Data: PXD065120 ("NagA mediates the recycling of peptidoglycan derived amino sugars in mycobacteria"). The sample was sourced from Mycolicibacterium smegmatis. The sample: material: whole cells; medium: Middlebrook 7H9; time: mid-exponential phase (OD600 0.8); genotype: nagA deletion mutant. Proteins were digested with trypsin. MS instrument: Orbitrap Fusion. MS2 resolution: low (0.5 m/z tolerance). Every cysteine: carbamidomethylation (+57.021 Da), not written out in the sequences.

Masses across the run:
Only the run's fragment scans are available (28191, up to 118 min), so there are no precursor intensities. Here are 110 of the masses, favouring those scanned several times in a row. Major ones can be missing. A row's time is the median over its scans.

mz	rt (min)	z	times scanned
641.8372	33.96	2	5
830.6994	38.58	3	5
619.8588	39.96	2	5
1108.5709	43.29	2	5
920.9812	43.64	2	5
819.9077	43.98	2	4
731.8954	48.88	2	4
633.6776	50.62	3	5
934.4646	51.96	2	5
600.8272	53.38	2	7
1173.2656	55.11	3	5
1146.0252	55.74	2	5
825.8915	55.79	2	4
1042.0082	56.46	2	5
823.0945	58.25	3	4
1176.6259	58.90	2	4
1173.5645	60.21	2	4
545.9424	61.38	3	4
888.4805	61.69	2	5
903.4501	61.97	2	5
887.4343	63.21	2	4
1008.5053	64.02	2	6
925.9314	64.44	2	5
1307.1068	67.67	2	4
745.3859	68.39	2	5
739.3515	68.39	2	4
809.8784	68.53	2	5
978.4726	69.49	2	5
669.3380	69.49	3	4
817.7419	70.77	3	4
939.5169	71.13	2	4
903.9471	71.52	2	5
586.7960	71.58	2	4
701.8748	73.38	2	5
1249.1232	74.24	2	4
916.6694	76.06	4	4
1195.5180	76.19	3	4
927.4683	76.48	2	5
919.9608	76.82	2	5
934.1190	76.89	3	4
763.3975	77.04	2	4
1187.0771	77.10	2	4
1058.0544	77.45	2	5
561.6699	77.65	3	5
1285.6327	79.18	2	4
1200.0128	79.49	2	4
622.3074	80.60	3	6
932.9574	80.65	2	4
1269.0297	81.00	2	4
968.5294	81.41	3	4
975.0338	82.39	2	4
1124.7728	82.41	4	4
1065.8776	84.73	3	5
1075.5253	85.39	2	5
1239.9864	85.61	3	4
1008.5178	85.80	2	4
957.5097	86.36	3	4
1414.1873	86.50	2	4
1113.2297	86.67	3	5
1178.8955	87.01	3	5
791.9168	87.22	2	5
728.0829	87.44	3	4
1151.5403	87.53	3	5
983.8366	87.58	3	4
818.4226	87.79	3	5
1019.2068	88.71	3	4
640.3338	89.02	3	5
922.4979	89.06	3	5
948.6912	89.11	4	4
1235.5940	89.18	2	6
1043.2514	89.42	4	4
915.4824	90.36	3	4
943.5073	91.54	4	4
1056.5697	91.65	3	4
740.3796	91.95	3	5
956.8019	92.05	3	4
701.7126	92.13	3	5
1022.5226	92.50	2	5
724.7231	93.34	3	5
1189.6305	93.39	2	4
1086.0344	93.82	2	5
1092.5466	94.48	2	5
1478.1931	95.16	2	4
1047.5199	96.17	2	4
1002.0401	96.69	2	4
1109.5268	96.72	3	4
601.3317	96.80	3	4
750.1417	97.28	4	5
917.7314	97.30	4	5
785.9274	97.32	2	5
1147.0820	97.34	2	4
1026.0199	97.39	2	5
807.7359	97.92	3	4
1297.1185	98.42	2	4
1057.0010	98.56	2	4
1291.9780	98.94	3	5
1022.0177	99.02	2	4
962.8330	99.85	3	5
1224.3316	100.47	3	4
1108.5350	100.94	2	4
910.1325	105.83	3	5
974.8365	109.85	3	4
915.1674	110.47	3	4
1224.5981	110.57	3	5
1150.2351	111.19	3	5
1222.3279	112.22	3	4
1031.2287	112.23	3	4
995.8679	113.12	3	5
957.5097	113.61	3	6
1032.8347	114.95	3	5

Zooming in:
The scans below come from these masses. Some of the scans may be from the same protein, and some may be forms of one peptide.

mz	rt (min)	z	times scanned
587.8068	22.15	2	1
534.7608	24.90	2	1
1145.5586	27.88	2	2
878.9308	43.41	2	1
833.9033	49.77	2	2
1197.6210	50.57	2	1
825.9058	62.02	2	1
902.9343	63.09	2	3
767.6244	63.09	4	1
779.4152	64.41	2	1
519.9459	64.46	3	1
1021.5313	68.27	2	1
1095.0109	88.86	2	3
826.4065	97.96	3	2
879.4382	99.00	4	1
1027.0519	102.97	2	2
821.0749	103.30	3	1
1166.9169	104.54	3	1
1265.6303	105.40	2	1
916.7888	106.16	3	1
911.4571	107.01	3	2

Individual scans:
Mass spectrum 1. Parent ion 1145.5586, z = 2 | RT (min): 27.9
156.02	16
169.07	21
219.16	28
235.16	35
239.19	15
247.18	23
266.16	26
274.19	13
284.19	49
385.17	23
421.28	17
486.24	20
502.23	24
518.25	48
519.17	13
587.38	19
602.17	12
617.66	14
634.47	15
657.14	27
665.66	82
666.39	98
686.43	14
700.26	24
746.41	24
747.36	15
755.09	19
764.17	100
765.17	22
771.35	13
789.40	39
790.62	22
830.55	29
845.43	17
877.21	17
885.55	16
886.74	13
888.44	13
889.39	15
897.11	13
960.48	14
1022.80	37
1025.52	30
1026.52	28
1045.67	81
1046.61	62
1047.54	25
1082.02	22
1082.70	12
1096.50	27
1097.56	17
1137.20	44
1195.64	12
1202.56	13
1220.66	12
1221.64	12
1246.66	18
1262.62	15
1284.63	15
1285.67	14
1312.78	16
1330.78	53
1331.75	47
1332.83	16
Best hit: VFTGDEDPVPHAHVTTTTTHK
Reliability: very high
Matched peaks:
219.16,a2+
247.18,b2+
266.16,y2-H2O+
284.19,y2+
385.17,y3+
486.24,y4+
502.23,b5-H2O+
587.38,y5+
665.66,y12++
764.17,b7+ or y14++
771.35,y7-H2O+
789.40,y7+
888.44,y8+
960.48,b9+
1022.80,y19++
1025.52,y9+
1096.50,y10+
1097.56,y10+ M+1
1330.78,y12+
1331.75,y12+ M+1

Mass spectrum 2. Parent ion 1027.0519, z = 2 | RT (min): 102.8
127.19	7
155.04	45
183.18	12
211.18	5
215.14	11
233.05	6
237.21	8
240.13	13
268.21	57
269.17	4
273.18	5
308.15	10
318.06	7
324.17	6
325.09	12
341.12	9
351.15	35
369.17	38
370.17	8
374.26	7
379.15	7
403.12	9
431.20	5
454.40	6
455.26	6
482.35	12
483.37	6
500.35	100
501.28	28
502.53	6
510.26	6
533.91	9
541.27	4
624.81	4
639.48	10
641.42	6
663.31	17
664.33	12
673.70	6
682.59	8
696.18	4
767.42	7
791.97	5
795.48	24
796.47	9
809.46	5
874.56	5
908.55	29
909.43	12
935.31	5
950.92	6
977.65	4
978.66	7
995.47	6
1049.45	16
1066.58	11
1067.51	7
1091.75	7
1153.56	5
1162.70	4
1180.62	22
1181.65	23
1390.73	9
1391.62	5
Best hit: VHAASSELLSANPLYPGLTL
Reliability: very high
Matched peaks:
215.14,y2-H2O+
233.05,y2+
237.21,b2+
308.15,b3+
351.15,a4+
379.15,b4+
403.12,y4+
482.35,y5-H2O+
500.35,y5+
501.28,y5+ M+1
533.91,b11++
639.48,b13++
663.31,y6+
767.42,a8+
795.48,b8+
796.47,b8+ M+1
908.55,b9+
909.43,b9+ M+1
995.47,b10+
1066.58,b11+
1067.51,b11+ M+1
1162.70,b12-H2O+
1180.62,b12+
1390.73,b14+
1391.62,b14+ M+1

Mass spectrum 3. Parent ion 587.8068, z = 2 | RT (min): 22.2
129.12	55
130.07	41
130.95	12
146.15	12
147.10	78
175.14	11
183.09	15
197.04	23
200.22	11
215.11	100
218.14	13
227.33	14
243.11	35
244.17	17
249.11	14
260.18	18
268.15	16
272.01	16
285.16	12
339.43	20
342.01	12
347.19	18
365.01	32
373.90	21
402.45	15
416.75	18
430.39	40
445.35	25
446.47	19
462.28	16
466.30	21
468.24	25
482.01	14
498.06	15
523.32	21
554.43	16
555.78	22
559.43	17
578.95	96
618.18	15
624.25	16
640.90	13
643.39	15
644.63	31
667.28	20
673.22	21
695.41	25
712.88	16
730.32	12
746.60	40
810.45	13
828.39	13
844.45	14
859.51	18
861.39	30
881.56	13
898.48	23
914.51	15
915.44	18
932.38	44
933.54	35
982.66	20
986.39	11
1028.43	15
Best hit: ELADQRDSLK
Reliability: very high
Matched peaks:
129.12,y1-H2O+
147.10,y1+
215.11,a2+
243.11,b2+
260.18,y2+
347.19,y3+
373.90,y6++
462.28,y4+
523.32,y9++
578.95,p-H2O++
695.41,b6-H2O+
810.45,b7-H2O+
828.39,b7+
844.45,y7-NH3+
861.39,y7+
915.44,b8+
932.38,y8+
1028.43,b9+

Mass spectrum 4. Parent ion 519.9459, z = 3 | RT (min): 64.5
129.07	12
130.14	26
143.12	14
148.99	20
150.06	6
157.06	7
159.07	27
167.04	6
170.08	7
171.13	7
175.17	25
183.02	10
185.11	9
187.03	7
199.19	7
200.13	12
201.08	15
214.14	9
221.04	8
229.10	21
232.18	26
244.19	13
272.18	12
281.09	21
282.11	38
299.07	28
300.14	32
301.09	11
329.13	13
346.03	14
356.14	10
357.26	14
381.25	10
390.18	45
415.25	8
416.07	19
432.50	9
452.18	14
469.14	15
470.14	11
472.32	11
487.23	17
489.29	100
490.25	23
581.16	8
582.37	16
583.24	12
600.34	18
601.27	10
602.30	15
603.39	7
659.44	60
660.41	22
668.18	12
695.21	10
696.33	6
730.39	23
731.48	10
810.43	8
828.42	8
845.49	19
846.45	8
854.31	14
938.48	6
Best hit: QAESALLDAGIVTNR
Reliability: very high
Matched peaks:
157.06,y1-H2O+
175.17,y1+
200.13,b2+
272.18,y2-NH3+
329.13,b3+
390.18,y3+
487.23,b5+
489.29,y4+
490.25,y4+ M+1
600.34,b6+
602.30,y5+
603.39,y5+ M+1
659.44,y6+
660.41,y6+ M+1
730.39,y7+
731.48,y7+ M+1
810.43,b8-H2O+
828.42,b8+
845.49,y8+
846.45,y8+ M+1
938.48,b10-H2O+

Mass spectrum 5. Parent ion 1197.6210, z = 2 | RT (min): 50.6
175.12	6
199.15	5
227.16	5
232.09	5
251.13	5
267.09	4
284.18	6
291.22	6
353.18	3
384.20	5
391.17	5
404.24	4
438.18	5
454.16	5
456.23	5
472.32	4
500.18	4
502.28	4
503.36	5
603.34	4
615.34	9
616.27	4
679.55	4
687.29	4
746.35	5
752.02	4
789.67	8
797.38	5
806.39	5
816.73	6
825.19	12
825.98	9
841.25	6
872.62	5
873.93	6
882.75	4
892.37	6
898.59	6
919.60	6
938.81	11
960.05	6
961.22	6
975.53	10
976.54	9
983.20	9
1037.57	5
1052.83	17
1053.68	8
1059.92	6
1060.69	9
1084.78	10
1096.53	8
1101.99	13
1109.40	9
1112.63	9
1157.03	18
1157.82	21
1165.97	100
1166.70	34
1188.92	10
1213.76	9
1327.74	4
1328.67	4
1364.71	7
Best hit: LLGM(ox)SLDAGGHLTHGFRPNISGK
Reliability: very high
Matched peaks:
199.15,a2+
227.16,b2+
284.18,b3+
291.22,y3+
404.24,y4+
603.34,a6+
615.34,y6+
616.27,y6+ M+1
746.35,b7+
825.19,y16++
938.81,y18++ or b18++
975.53,y9+
1052.83,b20++
1084.78,y21++
1112.63,y10+
1188.92,p-H2O++
1213.76,y11+

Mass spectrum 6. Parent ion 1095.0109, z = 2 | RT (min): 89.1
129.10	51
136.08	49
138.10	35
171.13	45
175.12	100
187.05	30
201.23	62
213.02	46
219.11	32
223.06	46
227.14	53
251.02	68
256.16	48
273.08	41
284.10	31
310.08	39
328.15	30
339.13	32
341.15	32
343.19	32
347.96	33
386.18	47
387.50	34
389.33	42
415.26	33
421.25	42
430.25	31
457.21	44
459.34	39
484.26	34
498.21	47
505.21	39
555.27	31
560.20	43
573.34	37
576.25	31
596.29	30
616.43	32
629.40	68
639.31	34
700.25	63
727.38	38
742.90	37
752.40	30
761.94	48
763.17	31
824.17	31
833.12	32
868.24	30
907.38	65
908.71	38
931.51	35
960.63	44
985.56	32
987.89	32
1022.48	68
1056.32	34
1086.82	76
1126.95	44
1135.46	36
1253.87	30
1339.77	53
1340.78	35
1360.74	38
Best hit: SYGTNPETGFLDYDAVAAAAR
Reliability: high
Matched peaks:
136.08,immonium Y
175.12,y1+
223.06,a2+
251.02,b2+
459.34,y5+
505.21,b5-H2O+
629.40,y7+
907.38,b9+ or y9+
1022.48,y10+
1135.46,y11+
1339.77,y13+
1340.78,y13+ M+1

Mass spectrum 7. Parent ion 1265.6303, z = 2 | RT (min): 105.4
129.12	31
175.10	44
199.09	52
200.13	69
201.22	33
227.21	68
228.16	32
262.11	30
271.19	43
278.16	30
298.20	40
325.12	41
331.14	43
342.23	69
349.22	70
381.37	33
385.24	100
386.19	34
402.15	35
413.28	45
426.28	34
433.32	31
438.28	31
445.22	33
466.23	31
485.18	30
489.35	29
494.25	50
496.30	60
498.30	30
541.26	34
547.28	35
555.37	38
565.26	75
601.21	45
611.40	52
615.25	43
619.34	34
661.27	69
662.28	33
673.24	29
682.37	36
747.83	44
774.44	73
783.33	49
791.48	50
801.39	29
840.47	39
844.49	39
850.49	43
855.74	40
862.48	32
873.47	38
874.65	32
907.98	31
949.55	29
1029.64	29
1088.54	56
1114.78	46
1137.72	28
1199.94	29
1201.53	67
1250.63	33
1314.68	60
Best hit: LIASENYASPAVLLTM(ox)GTWFSDK
Reliability: very high
Matched peaks:
129.12,y1-H2O+
227.21,b2+
262.11,y2+
298.20,b3+
349.22,y3+
385.24,b4+
386.19,b4+ M+1
496.30,y4+
682.37,y5+
774.44,b7-NH3+
783.33,y6+
791.48,b7+ or y14++
840.47,y7+
844.49,b8-H2O+
862.48,b8+
949.55,b9+
1029.64,b10-NH3+
1088.54,y9+
1201.53,y10+
1314.68,y11+

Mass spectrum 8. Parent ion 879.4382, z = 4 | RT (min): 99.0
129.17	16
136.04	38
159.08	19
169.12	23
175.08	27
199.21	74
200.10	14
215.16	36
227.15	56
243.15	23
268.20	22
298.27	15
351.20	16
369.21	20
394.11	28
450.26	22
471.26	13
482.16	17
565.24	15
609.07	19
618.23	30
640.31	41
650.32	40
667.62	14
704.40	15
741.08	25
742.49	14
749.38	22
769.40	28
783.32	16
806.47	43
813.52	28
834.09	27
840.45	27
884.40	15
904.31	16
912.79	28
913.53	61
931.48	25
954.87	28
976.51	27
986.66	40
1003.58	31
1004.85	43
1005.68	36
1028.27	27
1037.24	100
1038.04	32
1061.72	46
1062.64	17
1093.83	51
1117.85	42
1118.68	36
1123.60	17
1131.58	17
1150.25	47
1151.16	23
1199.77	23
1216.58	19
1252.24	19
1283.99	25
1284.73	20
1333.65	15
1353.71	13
Against scan 7, this peptide measures about 984.48 Da heavier. The peaks in common include that scan's b2+ and b3+. Moved by the same mass: that scan's y3+ to 1333.65 (y12+ here).
Best hit: LIASENYASPAVLLTM(ox)GTWFSDKYAEGTIGHR
Reliability: very high
Matched peaks:
136.04,immonium Y
159.08,immonium W
175.08,y1+
199.21,a2+
227.15,b2+
298.27,b3+
351.20,y3-H2O+
369.21,y3+
482.16,y4+
565.24,y5-H2O+
609.07,y16+++ or b12++
640.31,y6+
667.62,y12++
741.08,y13++
769.40,y7+
834.09,y14++
840.45,y8+
884.40,y15++
912.79,y16++
931.48,b9-H2O+
986.66,y17++
1003.58,y9+
1037.24,y18++
1093.83,y19++
1131.58,y10+
1150.25,y20++
1199.77,y21++
1216.58,b12+
1283.99,y23++
1333.65,y12+
1353.71,y25-H2O++

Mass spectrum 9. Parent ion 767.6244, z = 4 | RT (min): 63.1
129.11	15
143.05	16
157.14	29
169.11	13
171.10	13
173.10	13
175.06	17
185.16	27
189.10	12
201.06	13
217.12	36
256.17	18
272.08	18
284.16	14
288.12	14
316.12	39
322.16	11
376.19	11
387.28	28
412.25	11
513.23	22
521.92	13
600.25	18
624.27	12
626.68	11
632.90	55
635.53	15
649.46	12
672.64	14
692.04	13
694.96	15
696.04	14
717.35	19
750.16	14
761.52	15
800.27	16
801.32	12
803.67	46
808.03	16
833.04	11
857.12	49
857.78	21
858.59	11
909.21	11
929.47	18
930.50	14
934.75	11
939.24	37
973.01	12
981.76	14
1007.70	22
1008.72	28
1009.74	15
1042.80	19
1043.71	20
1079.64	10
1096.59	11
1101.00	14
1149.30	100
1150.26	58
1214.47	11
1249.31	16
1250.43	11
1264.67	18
Best hit: TDVAIAAEPDAHYVLISTRDPDEHEFR
Reliability: very high
Matched peaks:
157.14,y1-H2O+
175.06,y1+
189.10,a2+
217.12,b2+
288.12,a3+
316.12,b3+
322.16,y2+
387.28,b4+
624.27,b7-H2O+
626.68,y15+++
694.96,y11++
717.35,y5+
808.03,y13++
857.78,y14++
929.47,y7+
934.75,b18++
939.24,y15++
1007.70,y16++
1101.00,y18++
1149.30,y19++
1249.31,y21++

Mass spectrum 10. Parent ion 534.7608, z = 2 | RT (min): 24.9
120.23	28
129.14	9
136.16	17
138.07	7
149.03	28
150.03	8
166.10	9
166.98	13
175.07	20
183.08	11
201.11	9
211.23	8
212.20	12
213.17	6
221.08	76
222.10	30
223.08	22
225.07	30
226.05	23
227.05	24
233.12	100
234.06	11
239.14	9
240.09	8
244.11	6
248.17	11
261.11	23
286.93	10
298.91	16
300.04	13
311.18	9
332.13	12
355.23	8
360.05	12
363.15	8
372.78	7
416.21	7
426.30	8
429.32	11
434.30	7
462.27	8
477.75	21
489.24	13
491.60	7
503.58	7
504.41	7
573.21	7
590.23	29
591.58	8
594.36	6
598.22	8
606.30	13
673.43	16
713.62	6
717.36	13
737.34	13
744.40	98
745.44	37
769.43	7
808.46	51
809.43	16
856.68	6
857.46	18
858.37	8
Best hit: FIAM(ox)TNAER
Reliability: very high
Matched peaks:
175.07,y1+
233.12,a2+
244.11,b2-NH3+
261.11,b2+
332.13,b3+
489.24,y4+
573.21,y5-NH3+
590.23,y5+
737.34,y6+
808.46,y7+
809.43,y7+ M+1

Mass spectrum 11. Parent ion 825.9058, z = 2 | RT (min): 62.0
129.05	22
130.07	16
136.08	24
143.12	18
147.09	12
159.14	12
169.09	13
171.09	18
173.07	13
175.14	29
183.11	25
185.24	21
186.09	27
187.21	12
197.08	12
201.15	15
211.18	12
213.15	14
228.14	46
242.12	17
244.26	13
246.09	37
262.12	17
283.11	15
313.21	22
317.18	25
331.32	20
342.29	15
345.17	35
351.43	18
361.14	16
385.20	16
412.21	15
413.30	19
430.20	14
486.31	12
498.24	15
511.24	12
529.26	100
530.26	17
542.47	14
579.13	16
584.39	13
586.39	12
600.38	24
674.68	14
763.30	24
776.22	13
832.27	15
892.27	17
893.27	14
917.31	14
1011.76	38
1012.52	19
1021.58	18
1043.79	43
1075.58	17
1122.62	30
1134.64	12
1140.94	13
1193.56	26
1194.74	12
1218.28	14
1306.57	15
Best hit: GGMVLATEEYAPAVDK
Reliability: very high
Matched peaks:
129.05,y1-H2O+
136.08,immonium Y
147.09,y1+
228.14,b3-H2O+
246.09,b3+
262.12,y2+
317.18,a4+
345.17,b4+
361.14,y3+
430.20,a5+
511.24,b6-H2O+ or y9++
529.26,y5+ or b6+
600.38,y6+
763.30,y7+
1021.58,y9+
1122.62,y10+
1193.56,y11+
1194.74,y11+ M+1
1306.57,y12+

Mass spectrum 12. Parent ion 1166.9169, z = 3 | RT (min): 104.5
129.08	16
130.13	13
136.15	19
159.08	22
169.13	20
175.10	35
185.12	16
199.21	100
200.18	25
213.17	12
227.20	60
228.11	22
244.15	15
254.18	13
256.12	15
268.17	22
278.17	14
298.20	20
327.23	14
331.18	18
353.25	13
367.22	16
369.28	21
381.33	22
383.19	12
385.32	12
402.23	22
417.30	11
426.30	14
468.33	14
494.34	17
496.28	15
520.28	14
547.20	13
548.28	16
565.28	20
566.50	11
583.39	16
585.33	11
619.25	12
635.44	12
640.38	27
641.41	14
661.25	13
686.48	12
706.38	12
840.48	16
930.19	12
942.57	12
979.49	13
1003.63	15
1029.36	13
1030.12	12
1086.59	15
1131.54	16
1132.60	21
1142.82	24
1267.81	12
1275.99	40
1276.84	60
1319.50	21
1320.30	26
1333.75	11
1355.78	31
Compared with scan 8, the neutral mass is about 15.99 Da lighter. The peaks in common include that scan's b3+, y1+, y3+, y6+, y8+, y9+, y10+ and y12+. Shifted by that mass, divided by the ion's charge: scan 8's y23++ to 1275.99.
Best hit: LIASENYASPAVLLTMGTWFSDKYAEGTIGHR
Reliability: high
Matched peaks:
136.15,immonium Y
159.08,immonium W
175.10,y1+
185.12,y3++
199.21,a2+
227.20,b2+
298.20,b3+
367.22,b4-H2O+
369.28,y3+
385.32,b4+ or y7++
496.28,b5-H2O+
583.39,y5+
640.38,y6+
641.41,y6+ M+1
840.48,y8+
1003.63,y9+
1131.54,y10+
1275.99,y23++
1319.50,y24++
1333.75,y12+

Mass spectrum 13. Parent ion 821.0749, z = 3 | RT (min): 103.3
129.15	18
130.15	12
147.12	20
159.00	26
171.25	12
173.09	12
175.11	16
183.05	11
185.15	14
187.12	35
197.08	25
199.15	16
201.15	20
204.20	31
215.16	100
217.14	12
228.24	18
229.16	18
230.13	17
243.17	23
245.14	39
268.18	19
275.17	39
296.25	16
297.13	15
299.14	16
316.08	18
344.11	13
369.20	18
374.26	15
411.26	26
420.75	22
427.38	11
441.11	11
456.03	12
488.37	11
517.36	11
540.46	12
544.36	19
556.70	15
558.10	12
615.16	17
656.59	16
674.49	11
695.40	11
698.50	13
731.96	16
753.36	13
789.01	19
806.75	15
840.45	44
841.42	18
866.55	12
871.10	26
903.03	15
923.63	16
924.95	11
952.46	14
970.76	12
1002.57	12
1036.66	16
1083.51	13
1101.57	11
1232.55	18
Best hit: EIADEVGATLM(ox)VDMAHFAGLVAGK
Reliability: low
Alternatives: EIADEVGATLMVDM(ox)AHFAGLVAGK (low)
Matched peaks (top candidate):
129.15,y1-H2O+
147.12,y1+
187.12,y2-NH3+
204.20,y2+
215.16,a2+
243.17,b2+
275.17,y3+
374.26,y4+
411.26,b4-H2O+
544.36,y6+
731.96,y14++
903.03,y18++
952.46,y19++ or y10-H2O+
1101.57,y11+

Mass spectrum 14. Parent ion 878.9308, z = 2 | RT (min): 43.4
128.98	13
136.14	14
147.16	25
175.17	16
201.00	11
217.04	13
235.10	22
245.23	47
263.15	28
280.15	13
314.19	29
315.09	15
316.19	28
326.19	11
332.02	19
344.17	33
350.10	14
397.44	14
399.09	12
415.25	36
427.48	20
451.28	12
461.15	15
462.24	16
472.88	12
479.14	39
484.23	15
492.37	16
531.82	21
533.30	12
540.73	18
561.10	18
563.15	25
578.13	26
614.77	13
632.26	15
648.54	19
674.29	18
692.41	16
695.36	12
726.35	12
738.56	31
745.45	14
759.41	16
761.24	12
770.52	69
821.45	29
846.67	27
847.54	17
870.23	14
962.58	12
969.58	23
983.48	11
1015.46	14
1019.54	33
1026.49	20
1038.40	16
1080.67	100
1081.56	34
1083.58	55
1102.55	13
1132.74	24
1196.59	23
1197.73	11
Best hit: GCPM(ox)VLGGPLSHVM(ox)AAK
Reliability: very high
Matched peaks:
147.16,y1+
315.09,b3+
462.24,b4+
533.30,a5+ or y11-H2O++
561.10,b5+
648.54,y13++
674.29,b6+
759.41,y7+
770.52,y15++ or b15++
870.23,p-H2O++
969.58,y9+
1026.49,y10+
1083.58,y11+
1196.59,y12+
1197.73,y12+ M+1

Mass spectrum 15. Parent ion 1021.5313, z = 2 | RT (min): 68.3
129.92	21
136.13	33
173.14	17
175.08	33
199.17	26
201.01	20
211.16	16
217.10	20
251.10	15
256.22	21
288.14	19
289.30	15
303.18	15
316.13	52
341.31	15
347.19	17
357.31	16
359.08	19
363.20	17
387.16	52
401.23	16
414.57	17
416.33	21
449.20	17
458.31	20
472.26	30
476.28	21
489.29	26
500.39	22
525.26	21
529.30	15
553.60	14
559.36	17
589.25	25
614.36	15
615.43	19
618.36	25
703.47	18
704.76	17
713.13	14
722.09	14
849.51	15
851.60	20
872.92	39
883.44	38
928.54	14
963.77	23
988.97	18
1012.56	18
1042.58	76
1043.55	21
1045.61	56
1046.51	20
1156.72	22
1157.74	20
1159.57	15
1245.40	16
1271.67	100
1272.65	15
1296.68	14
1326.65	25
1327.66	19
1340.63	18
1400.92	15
Against scan 9, the neutral mass is about 1025.42 Da lighter. The peaks in common include scan 9's b2+, b3+, b4+ and y1+.
Best hit: TDVAIAAEPDAHYVLISTR
Reliability: very high
Matched peaks:
136.13,immonium Y
175.08,y1+
217.10,b2+
288.14,a3+
316.13,b3+
363.20,y3+
387.16,b4+
458.31,y4-H2O+
472.26,a5+
476.28,y4+
500.39,b5+
589.25,y5+
614.36,a7+
851.60,y7+
1012.56,p-H2O++
1042.58,y9-NH3+
1043.55,y9-NH3+ M+1
1271.67,y11+
1272.65,y11+ M+1
1326.65,a13+

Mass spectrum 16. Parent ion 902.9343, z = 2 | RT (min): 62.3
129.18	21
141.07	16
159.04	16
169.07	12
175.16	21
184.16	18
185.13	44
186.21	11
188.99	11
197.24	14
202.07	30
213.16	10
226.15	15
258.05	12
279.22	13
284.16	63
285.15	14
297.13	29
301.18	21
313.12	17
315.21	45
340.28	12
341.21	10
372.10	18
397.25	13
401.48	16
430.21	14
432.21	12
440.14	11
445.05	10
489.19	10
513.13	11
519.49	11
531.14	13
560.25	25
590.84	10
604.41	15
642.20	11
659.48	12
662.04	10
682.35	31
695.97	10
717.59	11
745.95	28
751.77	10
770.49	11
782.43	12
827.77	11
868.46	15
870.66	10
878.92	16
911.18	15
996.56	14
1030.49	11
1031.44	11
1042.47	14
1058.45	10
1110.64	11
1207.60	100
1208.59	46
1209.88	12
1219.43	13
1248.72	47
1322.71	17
Best hit: NSIPADPNGAWYTSGVR
Reliability: very high
Matched peaks:
159.04,immonium W
175.16,y1+
184.16,b2-H2O+
185.13,b2-NH3+
202.07,b2+
297.13,b3-H2O+
315.21,b3+
604.41,y11++
662.04,y12++
682.35,y6+
745.95,y14++
868.46,y7+
996.56,y9+
1110.64,y10+
1207.60,y11+
1208.59,y11+ M+1
1322.71,y12+

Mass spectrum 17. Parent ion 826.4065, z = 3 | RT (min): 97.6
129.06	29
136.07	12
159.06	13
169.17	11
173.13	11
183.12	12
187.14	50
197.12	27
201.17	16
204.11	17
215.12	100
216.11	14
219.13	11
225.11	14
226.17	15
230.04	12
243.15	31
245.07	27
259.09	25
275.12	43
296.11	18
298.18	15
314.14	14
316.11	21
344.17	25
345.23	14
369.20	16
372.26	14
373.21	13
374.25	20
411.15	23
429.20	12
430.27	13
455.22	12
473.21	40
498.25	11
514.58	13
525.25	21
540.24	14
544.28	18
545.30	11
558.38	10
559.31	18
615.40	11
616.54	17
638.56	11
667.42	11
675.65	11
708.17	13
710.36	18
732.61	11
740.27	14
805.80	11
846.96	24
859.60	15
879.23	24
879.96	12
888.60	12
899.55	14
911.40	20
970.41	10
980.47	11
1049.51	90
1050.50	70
Best hit: EIADEVGATLM(ox)VDM(ox)AHFAGLVAGK
Reliability: very high
Matched peaks:
129.06,y1-H2O+
204.11,y2+
215.12,a2+
225.11,b2-H2O+
243.15,b2+
275.12,y3+
296.11,b3-H2O+
314.14,b3+
374.25,y4+
411.15,b4-H2O+
429.20,b4+
540.24,b5-H2O+
544.28,y6+
615.40,y7+
846.96,y16++
899.55,y9+
911.40,y18++
970.41,y10+

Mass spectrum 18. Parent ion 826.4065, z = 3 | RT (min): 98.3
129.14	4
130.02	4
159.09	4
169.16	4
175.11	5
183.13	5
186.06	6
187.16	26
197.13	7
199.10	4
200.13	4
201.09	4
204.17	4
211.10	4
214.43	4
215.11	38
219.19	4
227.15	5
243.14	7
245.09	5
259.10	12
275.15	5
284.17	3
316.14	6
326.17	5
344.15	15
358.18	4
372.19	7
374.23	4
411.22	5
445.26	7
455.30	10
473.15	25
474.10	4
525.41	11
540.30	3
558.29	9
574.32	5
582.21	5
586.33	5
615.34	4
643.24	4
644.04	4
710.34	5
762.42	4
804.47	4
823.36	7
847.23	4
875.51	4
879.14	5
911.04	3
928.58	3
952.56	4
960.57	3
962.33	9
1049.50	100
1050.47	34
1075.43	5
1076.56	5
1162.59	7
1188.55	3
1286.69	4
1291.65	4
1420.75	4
Same precursor as scan 17. Shared peaks include scan 17's b2+, y2+, y3+, y4+, y7+, y16++ and y18++.
Best hit: EIADEVGATLM(ox)VDM(ox)AHFAGLVAGK
Reliability: high
Matched peaks:
187.16,y2-NH3+
204.17,y2+
215.11,a2+
243.14,b2+
275.15,y3+
374.23,y4+
411.22,b4-H2O+
525.41,y15-H2O+++
540.30,b5-H2O+
558.29,b5+
615.34,y7+
762.42,y8+
847.23,y16++
911.04,y18++
960.57,y19++

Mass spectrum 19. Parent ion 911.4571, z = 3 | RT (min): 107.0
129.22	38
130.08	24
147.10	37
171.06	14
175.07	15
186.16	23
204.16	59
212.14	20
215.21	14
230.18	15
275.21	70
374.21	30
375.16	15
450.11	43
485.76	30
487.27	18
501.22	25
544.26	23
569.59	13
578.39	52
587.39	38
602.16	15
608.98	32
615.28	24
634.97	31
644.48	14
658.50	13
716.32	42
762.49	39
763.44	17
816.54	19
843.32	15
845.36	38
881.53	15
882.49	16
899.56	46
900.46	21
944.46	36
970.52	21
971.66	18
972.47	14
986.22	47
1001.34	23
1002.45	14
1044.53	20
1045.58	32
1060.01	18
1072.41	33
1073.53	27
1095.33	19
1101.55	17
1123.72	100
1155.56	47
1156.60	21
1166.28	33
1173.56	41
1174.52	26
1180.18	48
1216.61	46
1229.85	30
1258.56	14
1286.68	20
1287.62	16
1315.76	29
Against scan 17, the neutral mass is about 255.15 Da heavier. The peaks in common include scan 17's y2+, y3+, y4+, y6+, y7+, y9+ and y10+.
Best hit: MREIADEVGATLMVDMAHFAGLVAGK
Reliability: very high
Matched peaks:
147.10,y1+
186.16,y2-H2O+
204.16,y2+
275.21,y3+
374.21,y4+
485.76,y10++
487.27,y5+
501.22,b9++
544.26,y6+
587.39,b11++
608.98,y12++
615.28,y7+
658.50,y13++
716.32,b6+
762.49,y8+
763.44,y8+ M+1
816.54,b15++
845.36,b7+
881.53,y9-H2O+
899.56,y9+
900.46,y9+ M+1
944.46,b8+ or y19++
970.52,y10+
986.22,b18++
1001.34,b9+
1002.45,b9+ M+1
1044.53,a10+
1072.41,b10+
1073.53,b10+ M+1
1095.33,b20++
1101.55,y11+
1123.72,b21++
1155.56,b11-H2O+
1156.60,b11-H2O+ M+1
1173.56,b11+
1174.52,b11+ M+1
1180.18,b22++
1216.61,y12+
1229.85,b23++
1286.68,b12+
1287.62,b12+ M+1
1315.76,y13+

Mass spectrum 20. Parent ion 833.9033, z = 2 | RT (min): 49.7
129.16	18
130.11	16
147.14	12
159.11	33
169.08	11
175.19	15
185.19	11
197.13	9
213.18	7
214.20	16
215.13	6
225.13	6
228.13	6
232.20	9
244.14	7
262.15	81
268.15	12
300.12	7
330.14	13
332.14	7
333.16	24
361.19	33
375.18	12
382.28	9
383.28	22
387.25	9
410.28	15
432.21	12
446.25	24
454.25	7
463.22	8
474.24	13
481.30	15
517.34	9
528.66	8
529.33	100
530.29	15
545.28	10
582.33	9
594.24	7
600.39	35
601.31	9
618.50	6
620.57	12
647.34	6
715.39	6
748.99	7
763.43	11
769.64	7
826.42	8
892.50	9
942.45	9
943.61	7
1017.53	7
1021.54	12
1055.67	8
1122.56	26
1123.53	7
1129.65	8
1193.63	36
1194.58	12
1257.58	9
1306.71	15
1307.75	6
Compared with scan 11, this peptide measures about 15.99 Da heavier. The peaks in common include scan 11's y1+, y6+, y7+, y9+, y10+, y11+ and y12+.
Best hit: GGM(ox)VLATEEYAPAVDK
Reliability: very high
Matched peaks:
129.16,y1-H2O+
147.14,y1+
262.15,y2+ or b3+
333.16,a4+
361.19,y3+ or b4+
432.21,y4+
446.25,a5+
474.24,b5+
517.34,a6+
529.33,y5+
530.29,y5+ M+1
545.28,b6+
582.33,y6-H2O+
600.39,y6+
601.31,y6+ M+1
618.50,a7+
763.43,y7+
892.50,y8+
1021.54,y9+
1122.56,y10+
1123.53,y10+ M+1
1193.63,y11+
1194.58,y11+ M+1
1306.71,y12+
1307.75,y12+ M+1

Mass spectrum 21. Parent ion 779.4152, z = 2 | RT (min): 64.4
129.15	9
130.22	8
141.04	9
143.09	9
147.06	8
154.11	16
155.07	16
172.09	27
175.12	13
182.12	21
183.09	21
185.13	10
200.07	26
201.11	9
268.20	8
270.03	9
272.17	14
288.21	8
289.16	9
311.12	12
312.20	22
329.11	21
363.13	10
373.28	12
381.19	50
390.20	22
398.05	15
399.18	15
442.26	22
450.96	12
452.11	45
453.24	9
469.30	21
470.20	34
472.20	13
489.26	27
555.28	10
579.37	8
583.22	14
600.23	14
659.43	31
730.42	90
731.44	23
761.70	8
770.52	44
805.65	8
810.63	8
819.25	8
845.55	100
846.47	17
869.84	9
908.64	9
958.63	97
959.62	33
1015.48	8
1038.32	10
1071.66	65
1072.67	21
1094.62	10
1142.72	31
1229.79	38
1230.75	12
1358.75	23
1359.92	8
The same neutral mass as scan 4, at another charge and at about the same time. Recurring here: that scan's b3+, b6+, y1+, y3+, y4+, y6+, y7+ and y8+.
Best hit: QAESALLDAGIVTNR
Reliability: very high
Matched peaks:
172.09,a2+
175.12,y1+
182.12,b2-H2O+
183.09,b2-NH3+
200.07,b2+
272.17,y2-NH3+
289.16,y2+
311.12,b3-H2O+
312.20,b3-NH3+
329.11,b3+
373.28,y3-NH3+
390.20,y3+
469.30,b5-H2O+
470.20,b5-NH3+
472.20,y4-NH3+
489.26,y4+
583.22,b6-NH3+
600.23,b6+
659.43,y6+
730.42,y7+
731.44,y7+ M+1
770.52,p-H2O++
845.55,y8+
846.47,y8+ M+1
958.63,y9+
959.62,y9+ M+1
1071.66,y10+
1072.67,y10+ M+1
1142.72,y11+
1229.79,y12+
1230.75,y12+ M+1
1358.75,y13+
1359.92,y13+ M+1

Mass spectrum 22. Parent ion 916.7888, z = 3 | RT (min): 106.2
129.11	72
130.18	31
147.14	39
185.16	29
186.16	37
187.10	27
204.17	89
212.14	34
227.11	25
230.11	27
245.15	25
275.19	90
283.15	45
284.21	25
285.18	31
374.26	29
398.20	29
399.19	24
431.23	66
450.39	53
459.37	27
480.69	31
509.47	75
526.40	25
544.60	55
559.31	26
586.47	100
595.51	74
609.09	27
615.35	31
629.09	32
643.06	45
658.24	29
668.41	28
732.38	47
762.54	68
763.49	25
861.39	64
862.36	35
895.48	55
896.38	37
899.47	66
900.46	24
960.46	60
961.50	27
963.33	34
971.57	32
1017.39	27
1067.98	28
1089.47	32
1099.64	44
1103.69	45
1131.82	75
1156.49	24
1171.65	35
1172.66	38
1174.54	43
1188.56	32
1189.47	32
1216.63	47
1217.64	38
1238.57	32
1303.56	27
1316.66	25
Against scan 19, the neutral mass is about 16.00 Da heavier. Recurring here: that scan's y3+, y4+, y7+, y8+, y9+, y12+, y12++ and y13++. Shifted by that mass, divided by the ion's charge: scan 19's b6+ to 732.38, b7+ to 861.39, b9+ to 1017.39, b9++ to 509.47, b11+ to 1189.47.
Best hit: M(ox)REIADEVGATLMVDMAHFAGLVAGK
Reliability: very high
Matched peaks:
129.11,y1-H2O+
147.14,y1+
186.16,y2-H2O+
204.17,y2+
275.19,y3+
374.26,y4+
431.23,b7++
450.39,y9++
480.69,b8++
509.47,b9++
526.40,y6-H2O+
595.51,b11++
609.09,y12++
615.35,y7+
658.24,y13++
732.38,b6+
762.54,y8+
763.49,y8+ M+1
861.39,b7+
862.36,b7+ M+1
899.47,y9+
900.46,y9+ M+1
960.46,b8+
961.50,b8+ M+1
1017.39,b9+
1067.98,b19++
1131.82,b21++
1188.56,b22++
1189.47,b11+
1216.63,y12+
1217.64,y12+ M+1

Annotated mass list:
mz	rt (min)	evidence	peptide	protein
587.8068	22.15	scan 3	ELADQRDSLK	glyA
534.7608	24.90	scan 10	FIAM(ox)TNAER	CysO-cysteine peptidase (I7FR33)
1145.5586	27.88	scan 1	VFTGDEDPVPHAHVTTTTTHK	glyA
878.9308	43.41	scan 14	GCPM(ox)VLGGPLSHVM(ox)AAK	glyA
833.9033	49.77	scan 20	GGM(ox)VLATEEYAPAVDK	glyA
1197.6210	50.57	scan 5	LLGM(ox)SLDAGGHLTHGFRPNISGK	glyA
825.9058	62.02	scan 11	GGMVLATEEYAPAVDK	glyA
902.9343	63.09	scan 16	NSIPADPNGAWYTSGVR	glyA
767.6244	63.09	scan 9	TDVAIAAEPDAHYVLISTRDPDEHEFR	CysO-cysteine peptidase (I7FR33)
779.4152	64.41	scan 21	QAESALLDAGIVTNR	glyA
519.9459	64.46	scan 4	QAESALLDAGIVTNR	glyA
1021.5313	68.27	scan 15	TDVAIAAEPDAHYVLISTR	CysO-cysteine peptidase (I7FR33)
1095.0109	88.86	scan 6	SYGTNPETGFLDYDAVAAAAR	glyA
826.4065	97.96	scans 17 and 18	EIADEVGATLM(ox)VDM(ox)AHFAGLVAGK	glyA
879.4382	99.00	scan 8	LIASENYASPAVLLTM(ox)GTWFSDKYAEGTIGHR	glyA
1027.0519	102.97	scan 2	VHAASSELLSANPLYPGLTL	glyA
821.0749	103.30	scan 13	EIADEVGATLM(ox)VDMAHFAGLVAGK (site uncertain)	glyA
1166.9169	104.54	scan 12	LIASENYASPAVLLTMGTWFSDKYAEGTIGHR	glyA
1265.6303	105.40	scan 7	LIASENYASPAVLLTM(ox)GTWFSDK	glyA
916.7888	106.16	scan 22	M(ox)REIADEVGATLMVDMAHFAGLVAGK	glyA
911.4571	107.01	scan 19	MREIADEVGATLMVDMAHFAGLVAGK	glyA

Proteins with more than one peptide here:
- Scans 1, 2, 3, 4, 5, 6, 7, 8, 11, 12, 13, 14, 16, 17, 18, 19, 20, 21 and 22: 13 peptides of Serine hydroxymethyltransferase (glyA, A0R2V7). These scans cover residues 49-90, 174-196, 202-222, 245-291, 298-330, 390-421 and 471-490 of its 490 residues.
- Scans 9, 10 and 15: 3 peptides of CysO-cysteine peptidase (MSMEI_4780, I7FR33). These scans cover residues 40-48 and 91-117 of its 138 residues.